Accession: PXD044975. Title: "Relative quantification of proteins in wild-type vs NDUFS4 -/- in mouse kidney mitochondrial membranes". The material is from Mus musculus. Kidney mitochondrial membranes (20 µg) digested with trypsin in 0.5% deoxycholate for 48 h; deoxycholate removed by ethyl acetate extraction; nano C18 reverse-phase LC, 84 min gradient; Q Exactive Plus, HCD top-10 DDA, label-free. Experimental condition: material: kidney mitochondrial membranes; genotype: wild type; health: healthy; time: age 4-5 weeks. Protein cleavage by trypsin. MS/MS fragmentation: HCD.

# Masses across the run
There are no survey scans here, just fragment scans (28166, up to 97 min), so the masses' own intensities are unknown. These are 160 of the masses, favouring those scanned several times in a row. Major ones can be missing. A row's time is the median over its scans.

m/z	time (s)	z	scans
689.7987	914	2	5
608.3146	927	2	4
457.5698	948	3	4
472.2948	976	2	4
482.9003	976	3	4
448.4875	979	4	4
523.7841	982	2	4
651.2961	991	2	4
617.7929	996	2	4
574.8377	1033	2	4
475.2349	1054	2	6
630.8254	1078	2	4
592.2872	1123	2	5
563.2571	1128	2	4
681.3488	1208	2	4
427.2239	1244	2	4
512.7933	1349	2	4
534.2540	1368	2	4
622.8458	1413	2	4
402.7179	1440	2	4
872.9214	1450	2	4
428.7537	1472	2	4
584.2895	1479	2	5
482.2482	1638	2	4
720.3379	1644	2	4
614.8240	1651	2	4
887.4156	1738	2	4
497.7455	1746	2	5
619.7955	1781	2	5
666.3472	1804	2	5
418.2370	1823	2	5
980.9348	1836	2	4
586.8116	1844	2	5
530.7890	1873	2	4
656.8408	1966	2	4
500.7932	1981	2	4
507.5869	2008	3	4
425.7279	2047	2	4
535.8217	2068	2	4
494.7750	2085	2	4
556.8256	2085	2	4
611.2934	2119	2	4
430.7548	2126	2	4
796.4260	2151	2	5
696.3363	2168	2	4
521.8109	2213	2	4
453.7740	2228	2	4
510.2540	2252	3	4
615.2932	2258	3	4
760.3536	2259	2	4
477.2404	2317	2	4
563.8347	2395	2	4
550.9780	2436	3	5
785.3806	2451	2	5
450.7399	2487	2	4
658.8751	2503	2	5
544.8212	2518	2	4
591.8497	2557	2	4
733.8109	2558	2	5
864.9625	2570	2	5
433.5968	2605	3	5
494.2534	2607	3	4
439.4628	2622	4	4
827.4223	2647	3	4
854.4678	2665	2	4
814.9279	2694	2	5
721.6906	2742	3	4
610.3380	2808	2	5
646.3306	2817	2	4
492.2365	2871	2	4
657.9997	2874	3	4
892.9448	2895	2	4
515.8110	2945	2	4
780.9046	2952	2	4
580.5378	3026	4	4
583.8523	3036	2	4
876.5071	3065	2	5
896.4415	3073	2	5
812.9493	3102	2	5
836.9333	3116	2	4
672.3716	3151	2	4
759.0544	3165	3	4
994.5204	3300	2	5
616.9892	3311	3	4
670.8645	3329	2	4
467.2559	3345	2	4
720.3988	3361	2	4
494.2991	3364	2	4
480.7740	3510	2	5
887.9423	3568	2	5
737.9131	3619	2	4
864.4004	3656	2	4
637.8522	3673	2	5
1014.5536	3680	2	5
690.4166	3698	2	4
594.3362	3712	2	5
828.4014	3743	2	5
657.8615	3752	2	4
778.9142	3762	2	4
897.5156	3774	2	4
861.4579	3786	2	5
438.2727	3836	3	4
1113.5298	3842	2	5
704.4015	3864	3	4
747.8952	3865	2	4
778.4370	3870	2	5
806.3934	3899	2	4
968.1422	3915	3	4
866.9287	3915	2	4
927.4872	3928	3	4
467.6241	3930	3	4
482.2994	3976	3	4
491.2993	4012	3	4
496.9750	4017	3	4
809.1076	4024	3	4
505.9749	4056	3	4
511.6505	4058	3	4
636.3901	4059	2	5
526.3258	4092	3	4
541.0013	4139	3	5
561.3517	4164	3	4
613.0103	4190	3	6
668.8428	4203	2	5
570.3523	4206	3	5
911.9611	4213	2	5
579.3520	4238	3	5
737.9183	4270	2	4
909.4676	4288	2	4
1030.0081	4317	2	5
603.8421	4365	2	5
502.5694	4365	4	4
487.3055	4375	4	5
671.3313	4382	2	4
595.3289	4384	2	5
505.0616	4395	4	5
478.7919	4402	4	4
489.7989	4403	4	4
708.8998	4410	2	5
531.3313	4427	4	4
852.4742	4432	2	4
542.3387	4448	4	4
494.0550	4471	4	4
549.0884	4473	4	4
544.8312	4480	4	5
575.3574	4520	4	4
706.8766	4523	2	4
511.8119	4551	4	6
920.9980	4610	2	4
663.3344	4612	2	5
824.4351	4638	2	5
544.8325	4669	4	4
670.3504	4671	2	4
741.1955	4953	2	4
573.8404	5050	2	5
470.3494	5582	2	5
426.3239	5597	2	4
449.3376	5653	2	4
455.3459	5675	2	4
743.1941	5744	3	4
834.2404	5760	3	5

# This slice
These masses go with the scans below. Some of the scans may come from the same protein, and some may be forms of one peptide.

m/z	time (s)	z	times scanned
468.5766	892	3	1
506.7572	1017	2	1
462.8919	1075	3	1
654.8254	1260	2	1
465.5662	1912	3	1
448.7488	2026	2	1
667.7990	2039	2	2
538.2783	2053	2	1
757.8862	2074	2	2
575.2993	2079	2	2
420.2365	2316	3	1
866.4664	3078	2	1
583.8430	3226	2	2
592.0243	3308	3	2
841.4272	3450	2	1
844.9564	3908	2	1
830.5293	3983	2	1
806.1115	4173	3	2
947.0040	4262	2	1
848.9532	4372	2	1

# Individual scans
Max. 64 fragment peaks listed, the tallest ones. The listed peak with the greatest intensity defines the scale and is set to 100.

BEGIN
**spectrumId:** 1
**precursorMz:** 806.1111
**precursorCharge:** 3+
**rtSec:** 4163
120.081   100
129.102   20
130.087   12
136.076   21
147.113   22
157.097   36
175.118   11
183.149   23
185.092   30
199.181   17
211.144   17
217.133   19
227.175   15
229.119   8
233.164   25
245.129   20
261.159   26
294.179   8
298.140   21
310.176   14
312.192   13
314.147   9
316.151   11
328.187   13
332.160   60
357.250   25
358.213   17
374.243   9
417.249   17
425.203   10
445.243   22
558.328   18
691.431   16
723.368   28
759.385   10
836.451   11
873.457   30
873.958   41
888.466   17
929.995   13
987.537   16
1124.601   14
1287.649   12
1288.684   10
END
Top candidate: SPFLILPLTFYHVVDETSPLK
Posterior probability: 99%
Assigned peaks: 120.081 (Imm-F); 129.102 (y1-H2O); 130.087 (y1-NH3); 136.076 (Imm-Y); 147.113 (y1); 157.097 (a2); 183.149 (internal-LP-CO); 185.092 (b2); 199.181 (internal-LI-CO); 211.144 (internal-LP); 217.133 (internal-PF-CO); 227.175 (internal-LI); 233.164 (internal-FL-CO); 245.129 (internal-PF); 261.159 (internal-FL); 294.179 (internal-PLT-H2O); 312.192 (internal-PLT); 314.147 (b3-H2O); 332.160 (b3); 357.250 (y3); 358.213 (internal-PFL); 374.243 (internal-FLI); 417.249 (a4); 445.243 (b4); 558.328 (b5); 759.385 (y13-H2O²⁺); 873.457 (y15²⁺); 873.958 (y15²⁺ iso1); 888.466 (y8); 929.995 (y16²⁺); 987.537 (y9); 1124.601 (y10); 1287.649 (y11)

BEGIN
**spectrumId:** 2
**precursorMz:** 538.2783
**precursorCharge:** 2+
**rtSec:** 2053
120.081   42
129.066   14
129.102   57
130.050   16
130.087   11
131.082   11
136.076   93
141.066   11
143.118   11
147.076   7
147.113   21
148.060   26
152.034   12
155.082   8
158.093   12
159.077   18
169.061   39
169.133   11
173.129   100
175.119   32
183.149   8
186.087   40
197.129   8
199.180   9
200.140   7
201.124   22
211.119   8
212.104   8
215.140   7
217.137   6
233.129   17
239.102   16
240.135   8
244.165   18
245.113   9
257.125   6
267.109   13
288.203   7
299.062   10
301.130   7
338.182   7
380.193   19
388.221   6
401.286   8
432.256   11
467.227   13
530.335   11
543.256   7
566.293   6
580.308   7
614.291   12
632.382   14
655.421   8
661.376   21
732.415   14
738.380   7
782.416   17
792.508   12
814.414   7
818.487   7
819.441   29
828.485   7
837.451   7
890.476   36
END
Top candidate: GQASAMELLR
Posterior probability: 90%
Assigned peaks: 158.093 (a2); 169.061 (b2-NH3); 175.119 (y1); 186.087 (b2); 257.125 (b3); 288.203 (y2); 401.286 (y3); 530.335 (y4); 661.376 (y5); 732.415 (y6); 819.441 (y7); 890.476 (y8)

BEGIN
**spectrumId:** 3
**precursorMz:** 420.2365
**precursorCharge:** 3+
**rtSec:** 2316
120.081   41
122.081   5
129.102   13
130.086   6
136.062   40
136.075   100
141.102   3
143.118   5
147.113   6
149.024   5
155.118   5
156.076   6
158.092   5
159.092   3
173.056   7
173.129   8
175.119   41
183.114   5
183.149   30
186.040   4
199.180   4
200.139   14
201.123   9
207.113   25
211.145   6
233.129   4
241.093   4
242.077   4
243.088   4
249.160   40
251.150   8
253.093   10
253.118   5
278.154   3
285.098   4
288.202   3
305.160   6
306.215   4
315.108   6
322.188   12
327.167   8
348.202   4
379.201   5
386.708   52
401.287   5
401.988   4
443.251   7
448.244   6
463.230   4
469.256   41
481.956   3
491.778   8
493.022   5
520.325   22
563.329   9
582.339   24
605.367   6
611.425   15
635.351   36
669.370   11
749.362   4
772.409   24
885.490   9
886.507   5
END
Top candidate: IYPLHDVFVR
Posterior probability: 95%
Assigned peaks: 120.081 (Imm-F); 136.075 (Imm-Y); 158.092 (y1-NH3); 175.119 (y1); 183.149 (internal-PL-CO); 211.145 (internal-PL); 249.160 (a2); 251.150 (internal-LH); 253.093 (internal-HD); 348.202 (internal-PLH); 386.708 (y6²⁺); 443.251 (y7²⁺); 463.230 (internal-PLHD); 491.778 (y8²⁺); 520.325 (y4); 635.351 (y5); 772.409 (y6); 885.490 (y7)

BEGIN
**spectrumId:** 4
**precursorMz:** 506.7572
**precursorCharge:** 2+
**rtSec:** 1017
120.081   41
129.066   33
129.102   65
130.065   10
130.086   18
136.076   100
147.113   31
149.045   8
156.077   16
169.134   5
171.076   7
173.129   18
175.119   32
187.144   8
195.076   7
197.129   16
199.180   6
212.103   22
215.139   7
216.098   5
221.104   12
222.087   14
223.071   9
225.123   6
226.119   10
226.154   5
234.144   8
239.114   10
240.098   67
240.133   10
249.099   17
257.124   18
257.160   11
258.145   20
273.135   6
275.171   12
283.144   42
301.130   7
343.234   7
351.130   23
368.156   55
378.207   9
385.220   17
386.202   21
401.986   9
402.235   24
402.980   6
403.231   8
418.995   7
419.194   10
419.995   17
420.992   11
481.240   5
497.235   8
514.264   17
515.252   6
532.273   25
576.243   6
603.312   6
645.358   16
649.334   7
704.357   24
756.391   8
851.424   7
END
Top candidate: [Gln->pyro-Glu]-QQQLEQQK
Posterior probability: 99%
Assigned peaks: 129.102 (y1-H2O); 130.086 (y1-NH3); 147.113 (y1); 212.103 (a2); 222.087 (b2-H2O); 223.071 (b2-NH3); 240.098 (b2); 257.160 (y2-H2O); 258.145 (y2-NH3); 275.171 (y2); 351.130 (b3-NH3); 368.156 (b3); 378.207 (y6-H2O²⁺); 385.220 (y3-H2O); 386.202 (y3-NH3); 403.231 (y3); 481.240 (b4); 514.264 (y4-H2O); 532.273 (y4); 645.358 (y5); 756.391 (y6-NH3)

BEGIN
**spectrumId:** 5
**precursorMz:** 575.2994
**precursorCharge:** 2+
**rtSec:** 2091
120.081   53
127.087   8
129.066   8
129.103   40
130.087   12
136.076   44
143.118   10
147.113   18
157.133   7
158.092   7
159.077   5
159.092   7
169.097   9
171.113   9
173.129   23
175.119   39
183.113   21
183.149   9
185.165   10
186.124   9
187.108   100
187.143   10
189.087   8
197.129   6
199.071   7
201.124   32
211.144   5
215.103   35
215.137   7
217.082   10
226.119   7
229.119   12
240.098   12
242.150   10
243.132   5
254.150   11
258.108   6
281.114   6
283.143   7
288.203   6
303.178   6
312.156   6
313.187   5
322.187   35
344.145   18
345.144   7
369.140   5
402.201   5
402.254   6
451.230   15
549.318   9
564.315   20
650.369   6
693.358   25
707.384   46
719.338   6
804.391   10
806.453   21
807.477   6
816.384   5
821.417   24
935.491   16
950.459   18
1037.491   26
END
Top candidate: DVEVGTFVQR
Posterior probability: 99%
Assigned peaks: 120.081 (Imm-F); 158.092 (y1-NH3); 175.119 (y1); 187.108 (a2); 215.103 (b2); 303.178 (y2); 344.145 (b3); 549.318 (y4); 650.369 (y5); 707.384 (y6); 806.453 (y7); 935.491 (y8)

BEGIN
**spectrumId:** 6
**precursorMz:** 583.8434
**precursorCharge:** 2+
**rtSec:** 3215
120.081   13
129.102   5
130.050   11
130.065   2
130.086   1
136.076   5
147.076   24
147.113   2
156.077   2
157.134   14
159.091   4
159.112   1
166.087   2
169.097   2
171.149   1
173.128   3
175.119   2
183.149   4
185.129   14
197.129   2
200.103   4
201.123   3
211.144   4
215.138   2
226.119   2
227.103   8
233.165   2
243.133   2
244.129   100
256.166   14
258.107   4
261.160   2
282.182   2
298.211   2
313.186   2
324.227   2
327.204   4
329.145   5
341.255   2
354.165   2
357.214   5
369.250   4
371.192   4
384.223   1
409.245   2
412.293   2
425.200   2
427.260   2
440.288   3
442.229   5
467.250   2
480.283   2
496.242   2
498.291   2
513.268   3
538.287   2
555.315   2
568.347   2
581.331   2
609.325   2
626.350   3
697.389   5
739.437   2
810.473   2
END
Top candidate: ALALAQEILPQ
Posterior probability: 99%
Assigned peaks: 130.050 (y1-NH3); 147.076 (y1); 157.134 (a2); 183.149 (internal-LP-CO); 185.129 (b2); 200.103 (internal-AQ); 211.144 (internal-LP); 215.138 (internal-EI-CO); 226.119 (y2-H2O); 227.103 (y2-NH3); 243.133 (internal-EI); 244.129 (y2); 256.166 (b3); 258.107 (internal-QE); 298.211 (internal-LAL); 313.186 (internal-LAQ); 324.227 (internal-ILP); 329.145 (internal-AQE); 341.255 (a4); 357.214 (y3); 369.250 (b4); 371.192 (internal-QEI); 384.223 (internal-ALAQ); 412.293 (a5); 440.288 (b5); 442.229 (internal-LAQE); 568.347 (b6); 581.331 (y5-H2O); 697.389 (b7); 810.473 (b8)

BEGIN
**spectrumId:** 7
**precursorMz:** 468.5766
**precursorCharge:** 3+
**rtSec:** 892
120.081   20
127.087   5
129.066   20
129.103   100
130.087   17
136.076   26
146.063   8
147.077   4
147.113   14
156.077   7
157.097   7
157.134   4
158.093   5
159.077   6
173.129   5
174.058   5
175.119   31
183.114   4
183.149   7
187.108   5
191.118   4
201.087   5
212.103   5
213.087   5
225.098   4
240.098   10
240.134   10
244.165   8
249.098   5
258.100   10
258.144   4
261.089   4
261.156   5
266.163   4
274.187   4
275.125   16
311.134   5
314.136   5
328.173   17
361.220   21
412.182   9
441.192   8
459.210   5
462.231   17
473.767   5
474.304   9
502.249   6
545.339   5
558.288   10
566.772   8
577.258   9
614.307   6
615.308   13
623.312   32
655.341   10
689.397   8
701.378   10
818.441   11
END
Top candidate: EQAEKEGSALSVR
Posterior probability: 99%
Assigned peaks: 158.093 (y1-NH3); 175.119 (y1); 240.098 (b2-H2O); 274.187 (y2); 311.134 (b3-H2O); 361.220 (y3); 473.767 (y9²⁺); 474.304 (y4); 545.339 (y5); 615.308 (b12²⁺); 689.397 (y7); 818.441 (y8)

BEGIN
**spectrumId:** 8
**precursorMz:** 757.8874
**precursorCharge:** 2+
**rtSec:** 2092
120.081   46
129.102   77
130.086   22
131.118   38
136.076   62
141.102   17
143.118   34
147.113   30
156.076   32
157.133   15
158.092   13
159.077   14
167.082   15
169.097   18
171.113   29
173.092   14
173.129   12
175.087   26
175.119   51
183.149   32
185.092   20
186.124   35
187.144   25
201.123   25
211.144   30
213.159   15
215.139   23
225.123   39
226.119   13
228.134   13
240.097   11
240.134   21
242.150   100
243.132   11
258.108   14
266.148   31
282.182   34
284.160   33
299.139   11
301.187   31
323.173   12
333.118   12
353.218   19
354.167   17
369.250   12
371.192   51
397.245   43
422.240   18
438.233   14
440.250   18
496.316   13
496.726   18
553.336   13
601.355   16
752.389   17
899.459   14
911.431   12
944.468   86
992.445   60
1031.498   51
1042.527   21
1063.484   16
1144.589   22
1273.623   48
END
Top candidate: LQELSPTEEEALR
Posterior probability: 90%
Assigned peaks: 158.092 (y1-NH3); 175.119 (y1); 225.123 (b2-NH3); 242.150 (b2); 354.167 (b3-NH3); 371.192 (b3); 752.389 (b7-NH3); 944.468 (y8); 1031.498 (y9); 1144.589 (y10); 1273.623 (y11)

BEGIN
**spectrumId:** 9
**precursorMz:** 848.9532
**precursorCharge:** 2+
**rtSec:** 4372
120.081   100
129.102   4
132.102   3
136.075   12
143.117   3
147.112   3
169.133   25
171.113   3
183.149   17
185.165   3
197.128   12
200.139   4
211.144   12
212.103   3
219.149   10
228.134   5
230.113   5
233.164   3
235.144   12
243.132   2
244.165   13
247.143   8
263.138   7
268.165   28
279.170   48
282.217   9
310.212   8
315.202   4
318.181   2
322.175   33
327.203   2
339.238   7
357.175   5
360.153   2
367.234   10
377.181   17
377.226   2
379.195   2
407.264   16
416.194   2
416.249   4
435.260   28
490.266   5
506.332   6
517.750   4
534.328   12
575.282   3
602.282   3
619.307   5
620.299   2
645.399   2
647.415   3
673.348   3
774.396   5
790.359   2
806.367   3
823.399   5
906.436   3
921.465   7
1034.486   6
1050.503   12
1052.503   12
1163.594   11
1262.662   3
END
Top candidate: YVNLEGFTQPVAVFL
Posterior probability: 99%
Assigned peaks: 120.081 (Imm-F); 132.102 (y1); 136.075 (Imm-Y); 235.144 (a2); 263.138 (b2); 268.165 (internal-PVA); 279.170 (y2); 318.181 (internal-AVF); 327.203 (internal-VNL); 357.175 (internal-NLE); 360.153 (b3-NH3); 367.234 (internal-PVAV); 377.181 (b3); 490.266 (b4); 602.282 (b5-NH3); 619.307 (b5); 645.399 (y6); 806.367 (b7-NH3); 823.399 (b7); 906.436 (b8-H2O); 1034.486 (b9-H2O); 1052.503 (b9)

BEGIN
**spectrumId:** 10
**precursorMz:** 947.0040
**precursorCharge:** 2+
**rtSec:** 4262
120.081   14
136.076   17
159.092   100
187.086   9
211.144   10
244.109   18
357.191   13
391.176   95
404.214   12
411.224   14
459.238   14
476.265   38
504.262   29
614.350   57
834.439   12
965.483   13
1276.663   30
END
Top candidate: FGWIIPTLMGYPLAEGK
Posterior probability: 90%
Assigned peaks: 120.081 (Imm-F); 136.076 (Imm-Y); 159.092 (Imm-W); 187.086 (b2-H2O); 211.144 (internal-IP); 244.109 (internal-GW); 357.191 (internal-GWI); 391.176 (b3); 404.214 (y4); 411.224 (internal-PLAE); 476.265 (a4); 504.262 (b4); 614.350 (y6); 834.439 (y8); 965.483 (y9); 1276.663 (y12)

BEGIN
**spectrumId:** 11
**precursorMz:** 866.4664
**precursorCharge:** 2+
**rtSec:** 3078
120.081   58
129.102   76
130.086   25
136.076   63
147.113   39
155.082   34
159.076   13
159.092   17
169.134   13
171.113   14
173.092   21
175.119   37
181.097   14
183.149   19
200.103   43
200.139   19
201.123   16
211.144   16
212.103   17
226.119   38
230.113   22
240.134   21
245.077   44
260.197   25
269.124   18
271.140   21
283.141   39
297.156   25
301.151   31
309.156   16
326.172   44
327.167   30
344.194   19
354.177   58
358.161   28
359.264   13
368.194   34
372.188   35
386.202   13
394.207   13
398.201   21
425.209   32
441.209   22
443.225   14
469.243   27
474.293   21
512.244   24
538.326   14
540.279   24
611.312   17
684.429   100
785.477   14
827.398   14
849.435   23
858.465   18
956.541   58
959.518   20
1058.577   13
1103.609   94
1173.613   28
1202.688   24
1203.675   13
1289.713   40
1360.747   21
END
Top candidate: ATAGAASVFGNTPLDVIK
Posterior probability: 99%
Assigned peaks: 120.081 (Imm-F); 129.102 (y1-H2O); 130.086 (y1-NH3); 147.113 (y1); 155.082 (b2-H2O); 159.076 (internal-AS); 173.092 (b2); 183.149 (internal-PL-CO); 200.103 (internal-AGA); 211.144 (internal-PL); 212.103 (internal-TAG-H2O); 226.119 (b3-H2O); 230.113 (internal-TAG); 260.197 (y2); 271.140 (internal-AGAA); 283.141 (b4-H2O); 301.151 (b4); 326.172 (internal-PLD); 344.194 (a5); 354.177 (b5-H2O); 359.264 (y3); 372.188 (b5); 443.225 (b6); 474.293 (y4); 512.244 (b7-H2O); 538.326 (internal-PLDVI); 611.312 (b8-H2O); 684.429 (y6); 785.477 (y7); 956.541 (y9); 1103.609 (y10); 1202.688 (y11); 1289.713 (y12); 1360.747 (y13)

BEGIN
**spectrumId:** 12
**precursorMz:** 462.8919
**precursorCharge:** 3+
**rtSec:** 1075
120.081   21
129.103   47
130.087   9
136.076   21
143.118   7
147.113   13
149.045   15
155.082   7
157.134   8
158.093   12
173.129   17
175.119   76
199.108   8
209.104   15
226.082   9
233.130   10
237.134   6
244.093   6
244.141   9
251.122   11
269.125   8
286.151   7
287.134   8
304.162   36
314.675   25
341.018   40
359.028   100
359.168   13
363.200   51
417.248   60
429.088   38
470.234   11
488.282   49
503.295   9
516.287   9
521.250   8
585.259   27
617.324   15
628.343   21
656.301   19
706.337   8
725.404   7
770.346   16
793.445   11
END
Top candidate: no reliable match

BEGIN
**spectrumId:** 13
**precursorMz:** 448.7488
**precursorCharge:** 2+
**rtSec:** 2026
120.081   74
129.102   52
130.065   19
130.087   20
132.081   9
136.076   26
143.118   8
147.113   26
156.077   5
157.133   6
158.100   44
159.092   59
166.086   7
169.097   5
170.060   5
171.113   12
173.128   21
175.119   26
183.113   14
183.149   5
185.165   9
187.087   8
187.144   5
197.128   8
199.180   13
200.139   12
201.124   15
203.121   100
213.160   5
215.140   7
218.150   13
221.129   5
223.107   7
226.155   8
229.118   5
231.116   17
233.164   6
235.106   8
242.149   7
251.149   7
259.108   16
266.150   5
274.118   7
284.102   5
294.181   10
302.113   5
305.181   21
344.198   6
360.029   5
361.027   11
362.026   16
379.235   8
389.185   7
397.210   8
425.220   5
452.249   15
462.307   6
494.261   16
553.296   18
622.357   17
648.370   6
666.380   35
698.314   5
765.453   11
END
Top candidate: MVLTFSAK
Posterior probability: 99%
Assigned peaks: 120.081 (Imm-F); 129.102 (y1-H2O); 130.087 (y1-NH3); 147.113 (y1); 200.139 (y2-H2O); 201.124 (y2-NH3); 203.121 (a2); 218.150 (y2); 231.116 (b2); 305.181 (y3); 344.198 (b3); 452.249 (y4); 553.296 (y5); 648.370 (y6-H2O); 666.380 (y6); 765.453 (y7)

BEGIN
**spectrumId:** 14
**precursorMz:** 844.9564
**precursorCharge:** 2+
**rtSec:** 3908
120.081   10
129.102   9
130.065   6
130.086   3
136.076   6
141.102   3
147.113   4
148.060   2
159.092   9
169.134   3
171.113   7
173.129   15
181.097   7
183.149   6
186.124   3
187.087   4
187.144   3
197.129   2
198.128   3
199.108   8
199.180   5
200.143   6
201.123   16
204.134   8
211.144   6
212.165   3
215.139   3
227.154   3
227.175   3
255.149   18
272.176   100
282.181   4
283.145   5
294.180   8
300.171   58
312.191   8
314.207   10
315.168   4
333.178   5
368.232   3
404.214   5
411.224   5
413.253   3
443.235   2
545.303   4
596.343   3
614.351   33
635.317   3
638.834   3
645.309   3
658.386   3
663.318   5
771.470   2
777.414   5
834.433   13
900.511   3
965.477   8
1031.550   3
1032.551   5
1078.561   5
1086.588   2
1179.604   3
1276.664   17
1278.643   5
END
Compared with scan 10, the neutral mass is about 204.10 Da lighter. Recurring here: scan 10's y4, y6, y8, y9 and y12. Moved by the same mass: scan 10's b4 to 300.171 (b2 here).
Top candidate: WIIPTLMGYPLAEGK
Posterior probability: 99%
Assigned peaks: 129.102 (y1-H2O); 130.086 (y1-NH3); 136.076 (Imm-Y); 147.113 (y1); 159.092 (Imm-W); 171.113 (internal-PT-CO); 181.097 (internal-PT-H2O); 183.149 (internal-IP-CO); 186.124 (y2-H2O); 187.144 (internal-TL-CO); 197.129 (internal-TL-H2O); 199.108 (internal-PT); 199.180 (internal-II-CO); 204.134 (y2); 211.144 (internal-IP); 215.139 (internal-TL); 227.175 (internal-II); 272.176 (a2); 282.181 (internal-PLA); 294.180 (internal-IPT-H2O); 300.171 (b2); 312.191 (internal-IPT); 315.168 (y3-H2O); 333.178 (y3); 404.214 (y4); 411.224 (internal-PLAE); 413.253 (b3); 443.235 (internal-PTLM); 596.343 (y6-H2O); 614.351 (y6); 638.834 (y12²⁺); 663.318 (internal-PTLMGY); 777.414 (y7); 834.433 (y8); 965.477 (y9); 1078.561 (y10); 1179.604 (y11); 1276.664 (y12)

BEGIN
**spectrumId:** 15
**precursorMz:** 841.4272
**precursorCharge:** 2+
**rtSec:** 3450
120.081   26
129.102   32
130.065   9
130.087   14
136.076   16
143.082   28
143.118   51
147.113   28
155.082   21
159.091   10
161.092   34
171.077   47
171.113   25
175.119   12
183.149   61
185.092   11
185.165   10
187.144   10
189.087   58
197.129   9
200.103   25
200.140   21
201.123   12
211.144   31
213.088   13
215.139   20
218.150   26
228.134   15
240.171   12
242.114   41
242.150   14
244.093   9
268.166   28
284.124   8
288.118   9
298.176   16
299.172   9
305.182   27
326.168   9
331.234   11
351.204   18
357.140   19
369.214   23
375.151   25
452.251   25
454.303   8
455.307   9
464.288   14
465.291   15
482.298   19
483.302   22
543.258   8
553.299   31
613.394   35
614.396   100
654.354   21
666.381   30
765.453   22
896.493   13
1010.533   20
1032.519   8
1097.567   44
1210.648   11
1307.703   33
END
Compared with scan 13, this peptide measures about 785.36 Da heavier. Shared peaks include scan 13's y1, y2, y3, y4, y5, y6 and y7.
Top candidate: STADPLSNMVLTFSAK
Posterior probability: 99%
Assigned peaks: 120.081 (Imm-F); 129.102 (y1-H2O); 130.087 (y1-NH3); 147.113 (y1); 161.092 (a2); 171.077 (b2-H2O); 183.149 (internal-PL-CO); 185.092 (internal-DP-CO); 187.144 (internal-LT-CO); 189.087 (b2); 197.129 (internal-LT-H2O); 200.140 (y2-H2O); 201.123 (y2-NH3); 211.144 (internal-PL); 213.088 (internal-DP); 215.139 (internal-LT); 218.150 (y2); 242.114 (b3-H2O); 284.124 (internal-ADP); 288.118 (internal-TAD); 298.176 (internal-PLS); 305.182 (y3); 326.168 (internal-DPL); 357.140 (b4-H2O); 375.151 (b4); 452.251 (y4); 543.258 (internal-PLSNM); 553.299 (y5); 654.354 (y12²⁺); 666.381 (y6); 765.453 (y7); 896.493 (y8); 1010.533 (y9); 1097.567 (y10); 1210.648 (y11); 1307.703 (y12)

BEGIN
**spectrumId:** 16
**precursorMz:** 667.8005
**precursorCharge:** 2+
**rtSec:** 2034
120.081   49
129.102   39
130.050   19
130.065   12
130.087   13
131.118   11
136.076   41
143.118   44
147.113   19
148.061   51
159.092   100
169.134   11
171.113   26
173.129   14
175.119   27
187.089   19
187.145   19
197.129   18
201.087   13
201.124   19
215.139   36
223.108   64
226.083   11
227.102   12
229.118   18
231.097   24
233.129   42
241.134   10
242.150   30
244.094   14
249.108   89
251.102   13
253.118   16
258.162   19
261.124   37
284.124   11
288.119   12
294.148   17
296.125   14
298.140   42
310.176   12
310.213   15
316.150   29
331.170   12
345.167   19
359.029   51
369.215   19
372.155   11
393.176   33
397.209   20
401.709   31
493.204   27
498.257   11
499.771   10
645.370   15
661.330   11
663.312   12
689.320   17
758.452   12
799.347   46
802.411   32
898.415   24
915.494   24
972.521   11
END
Top candidate: SYWVGEDSTYK
Posterior probability: 85%
Assigned peaks: 129.102 (y1-H2O); 130.087 (y1-NH3); 136.076 (Imm-Y); 147.113 (y1); 159.092 (Imm-W); 223.108 (a2); 251.102 (b2); 298.140 (y5-H2O²⁺); 310.176 (y2); 498.257 (y4); 799.347 (y7); 898.415 (y8)

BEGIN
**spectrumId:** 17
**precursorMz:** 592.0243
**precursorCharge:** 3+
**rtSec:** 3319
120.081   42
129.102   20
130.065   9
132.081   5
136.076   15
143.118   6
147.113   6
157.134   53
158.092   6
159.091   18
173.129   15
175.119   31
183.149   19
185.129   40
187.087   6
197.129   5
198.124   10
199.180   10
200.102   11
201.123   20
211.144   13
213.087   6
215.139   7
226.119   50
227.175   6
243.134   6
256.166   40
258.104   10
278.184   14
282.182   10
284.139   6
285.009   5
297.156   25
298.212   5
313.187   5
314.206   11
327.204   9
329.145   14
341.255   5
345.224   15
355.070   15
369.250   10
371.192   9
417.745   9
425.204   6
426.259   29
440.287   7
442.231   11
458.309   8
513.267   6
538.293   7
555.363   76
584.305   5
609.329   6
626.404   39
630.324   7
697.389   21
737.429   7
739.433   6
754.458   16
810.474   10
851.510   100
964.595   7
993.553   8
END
Relative to scan 6, this peptide measures about 607.38 Da heavier. Shared peaks include that scan's b2, b3, b4, b5, b7 and b8. Moved by the same mass: that scan's y1 to 754.458 (y7 here), y2 to 851.510 (y8 here), y3 to 964.595 (y9 here).
Top candidate: ALALAQEILPQAPIAVR
Posterior probability: 99%
Assigned peaks: 157.134 (a2); 158.092 (y1-NH3); 175.119 (y1); 183.149 (internal-LP-CO); 185.129 (b2); 198.124 (internal-PQ-CO); 199.180 (internal-IL-CO); 200.102 (internal-AQ); 211.144 (internal-LP); 215.139 (internal-EI-CO); 226.119 (internal-PQ); 227.175 (internal-IL); 243.134 (internal-EI); 256.166 (b3); 278.184 (y5²⁺); 282.182 (internal-API); 297.156 (internal-PQA); 298.212 (internal-LAL); 313.187 (internal-LAQ); 329.145 (internal-AQE); 341.255 (a4); 345.224 (y3); 369.250 (b4); 371.192 (internal-QEI); 417.745 (y8-NH3²⁺); 426.259 (y8²⁺); 440.287 (b5); 442.231 (internal-LAQE); 458.309 (y4); 555.363 (y5); 626.404 (y6); 697.389 (b7); 737.429 (y7-NH3); 754.458 (y7); 810.474 (b8); 851.510 (y8); 964.595 (y9)

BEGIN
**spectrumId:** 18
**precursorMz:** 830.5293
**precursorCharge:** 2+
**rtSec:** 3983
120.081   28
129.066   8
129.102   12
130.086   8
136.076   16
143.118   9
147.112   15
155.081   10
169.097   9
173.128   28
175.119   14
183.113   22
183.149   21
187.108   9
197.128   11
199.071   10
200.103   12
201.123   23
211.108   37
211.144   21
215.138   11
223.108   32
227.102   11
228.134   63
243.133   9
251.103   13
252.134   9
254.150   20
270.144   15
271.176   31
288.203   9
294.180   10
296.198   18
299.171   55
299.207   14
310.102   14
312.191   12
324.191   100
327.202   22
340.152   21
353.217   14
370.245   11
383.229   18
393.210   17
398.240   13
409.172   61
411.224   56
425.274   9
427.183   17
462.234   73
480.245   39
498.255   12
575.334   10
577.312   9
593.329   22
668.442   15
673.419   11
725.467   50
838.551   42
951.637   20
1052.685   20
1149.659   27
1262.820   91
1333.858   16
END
Top candidate: GAVVAPLTILGGPLLLR
Posterior probability: 99%
Assigned peaks: 129.066 (b2); 175.119 (y1); 228.134 (b3); 271.176 (y2-NH3); 288.203 (y2); 294.180 (internal-PLT-H2O); 299.207 (a4); 312.191 (internal-PLT); 327.202 (b4); 370.245 (a5); 383.229 (internal-APLT); 398.240 (b5); 425.274 (internal-PLTI); 668.442 (y6); 725.467 (y7); 838.551 (y8); 951.637 (y9); 1052.685 (y10); 1262.820 (y12); 1333.858 (y13)

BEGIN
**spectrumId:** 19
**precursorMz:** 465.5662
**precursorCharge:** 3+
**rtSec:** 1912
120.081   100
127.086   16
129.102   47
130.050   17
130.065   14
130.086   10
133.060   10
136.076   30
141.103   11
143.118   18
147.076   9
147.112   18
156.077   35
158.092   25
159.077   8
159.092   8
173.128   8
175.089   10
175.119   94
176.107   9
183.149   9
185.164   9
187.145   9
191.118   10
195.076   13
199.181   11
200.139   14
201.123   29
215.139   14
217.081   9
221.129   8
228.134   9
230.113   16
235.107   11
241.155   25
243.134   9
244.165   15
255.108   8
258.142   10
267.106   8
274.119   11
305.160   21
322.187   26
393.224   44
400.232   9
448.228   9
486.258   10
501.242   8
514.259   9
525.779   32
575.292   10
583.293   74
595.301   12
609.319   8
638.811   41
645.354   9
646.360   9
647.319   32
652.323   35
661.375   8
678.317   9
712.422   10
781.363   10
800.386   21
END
Top candidate: TQDRLEGMAAFR
Posterior probability: 99%
Assigned peaks: 120.081 (Imm-F); 158.092 (y1-NH3); 175.119 (y1); 215.139 (internal-LE-CO); 230.113 (b2); 243.134 (internal-LE); 305.160 (y2-NH3); 322.187 (y2); 393.224 (y3); 501.242 (b4); 514.259 (internal-DRLE); 525.779 (y9²⁺); 583.293 (y10²⁺); 595.301 (y5); 638.811 (y11-NH3²⁺); 647.319 (y11²⁺); 652.323 (y6); 781.363 (y7); 800.386 (b7)

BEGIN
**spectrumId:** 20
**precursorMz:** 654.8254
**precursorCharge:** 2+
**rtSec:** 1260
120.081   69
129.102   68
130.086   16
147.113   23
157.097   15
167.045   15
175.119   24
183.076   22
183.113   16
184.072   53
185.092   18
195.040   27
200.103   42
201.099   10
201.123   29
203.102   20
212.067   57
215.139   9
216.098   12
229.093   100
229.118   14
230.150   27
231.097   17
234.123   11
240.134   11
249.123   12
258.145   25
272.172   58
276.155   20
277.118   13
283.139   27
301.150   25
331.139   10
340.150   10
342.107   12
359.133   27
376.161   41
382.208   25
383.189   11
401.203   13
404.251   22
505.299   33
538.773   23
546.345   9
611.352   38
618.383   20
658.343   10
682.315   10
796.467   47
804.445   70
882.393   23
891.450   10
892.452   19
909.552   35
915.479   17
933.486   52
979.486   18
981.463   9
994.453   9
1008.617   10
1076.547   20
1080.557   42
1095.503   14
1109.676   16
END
Top candidate: NNFEGEITKEK
Posterior probability: 99%
Assigned peaks: 120.081 (Imm-F); 129.102 (y1-H2O); 130.086 (y1-NH3); 147.113 (y1); 201.099 (a2); 212.067 (b2-NH3); 229.093 (b2); 258.145 (y2-H2O); 276.155 (y2); 359.133 (b3-NH3); 376.161 (b3); 401.203 (internal-GEIT); 404.251 (y3); 505.299 (y4); 618.383 (y5); 804.445 (y7); 915.479 (y8-H2O); 933.486 (y8); 1080.557 (y9)

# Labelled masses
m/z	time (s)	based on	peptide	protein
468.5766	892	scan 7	EQAEKEGSALSVR	Kcnj10
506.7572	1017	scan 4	[Gln->pyro-Glu]-QQQLEQQK	Slc22a6
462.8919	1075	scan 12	not assigned	-
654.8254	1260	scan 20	NNFEGEITKEK	P4hb
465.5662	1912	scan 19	TQDRLEGMAAFR	Echdc2
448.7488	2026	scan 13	MVLTFSAK	Ndufs4
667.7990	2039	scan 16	SYWVGEDSTYK	Rpl15
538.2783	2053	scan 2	GQASAMELLR	Slc22a6
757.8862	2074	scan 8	LQELSPTEEEALR	Hoga1
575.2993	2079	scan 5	DVEVGTFVQR	Echdc2
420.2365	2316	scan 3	IYPLHDVFVR	Rps3a
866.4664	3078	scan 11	ATAGAASVFGNTPLDVIK	Slc25a1
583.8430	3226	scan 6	ALALAQEILPQ	Echdc2
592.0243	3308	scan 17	ALALAQEILPQAPIAVR	Echdc2
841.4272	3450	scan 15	STADPLSNMVLTFSAK	Ndufs4
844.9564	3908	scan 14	WIIPTLMGYPLAEGK	Ces1d
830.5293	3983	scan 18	GAVVAPLTILGGPLLLR	Ghitm
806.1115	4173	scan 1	SPFLILPLTFYHVVDETSPLK	Kcnj10
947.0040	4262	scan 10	FGWIIPTLMGYPLAEGK	Ces1d
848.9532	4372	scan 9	YVNLEGFTQPVAVFL	Ces1d

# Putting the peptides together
- Scans 1 and 7: 2 peptides of ATP-sensitive inward rectifier potassium channel 10 (Kcnj10, Q9JM63). These scans cover residues 246-266 and 363-375 of its 379 residues.
- Scans 2 and 4: 2 peptides of Solute carrier family 22 member 6 (Slc22a6, Q8VC69). These scans cover residues 316-325 and 523-530 of its 545 residues.
- Scans 5, 6, 17 and 19: 4 peptides of Enoyl-CoA hydratase domain-containing protein 2, mitochondrial (Echdc2, Q3TLP5). These scans cover residues 108-117, 228-244 and 275-286 of its 296 residues.
- Scans 9, 10 and 14: 3 peptides of Carboxylesterase 1D (Ces1d, Q8VCT4). These scans cover residues 37-51 and 354-370 of its 565 residues.
- Scans 13 and 15: 2 peptides of NADH dehydrogenase [ubiquinone] iron-sulfur protein 4, mitochondrial (Ndufs4, Q9CXZ1). These scans cover residues 116-131 of its 175 residues.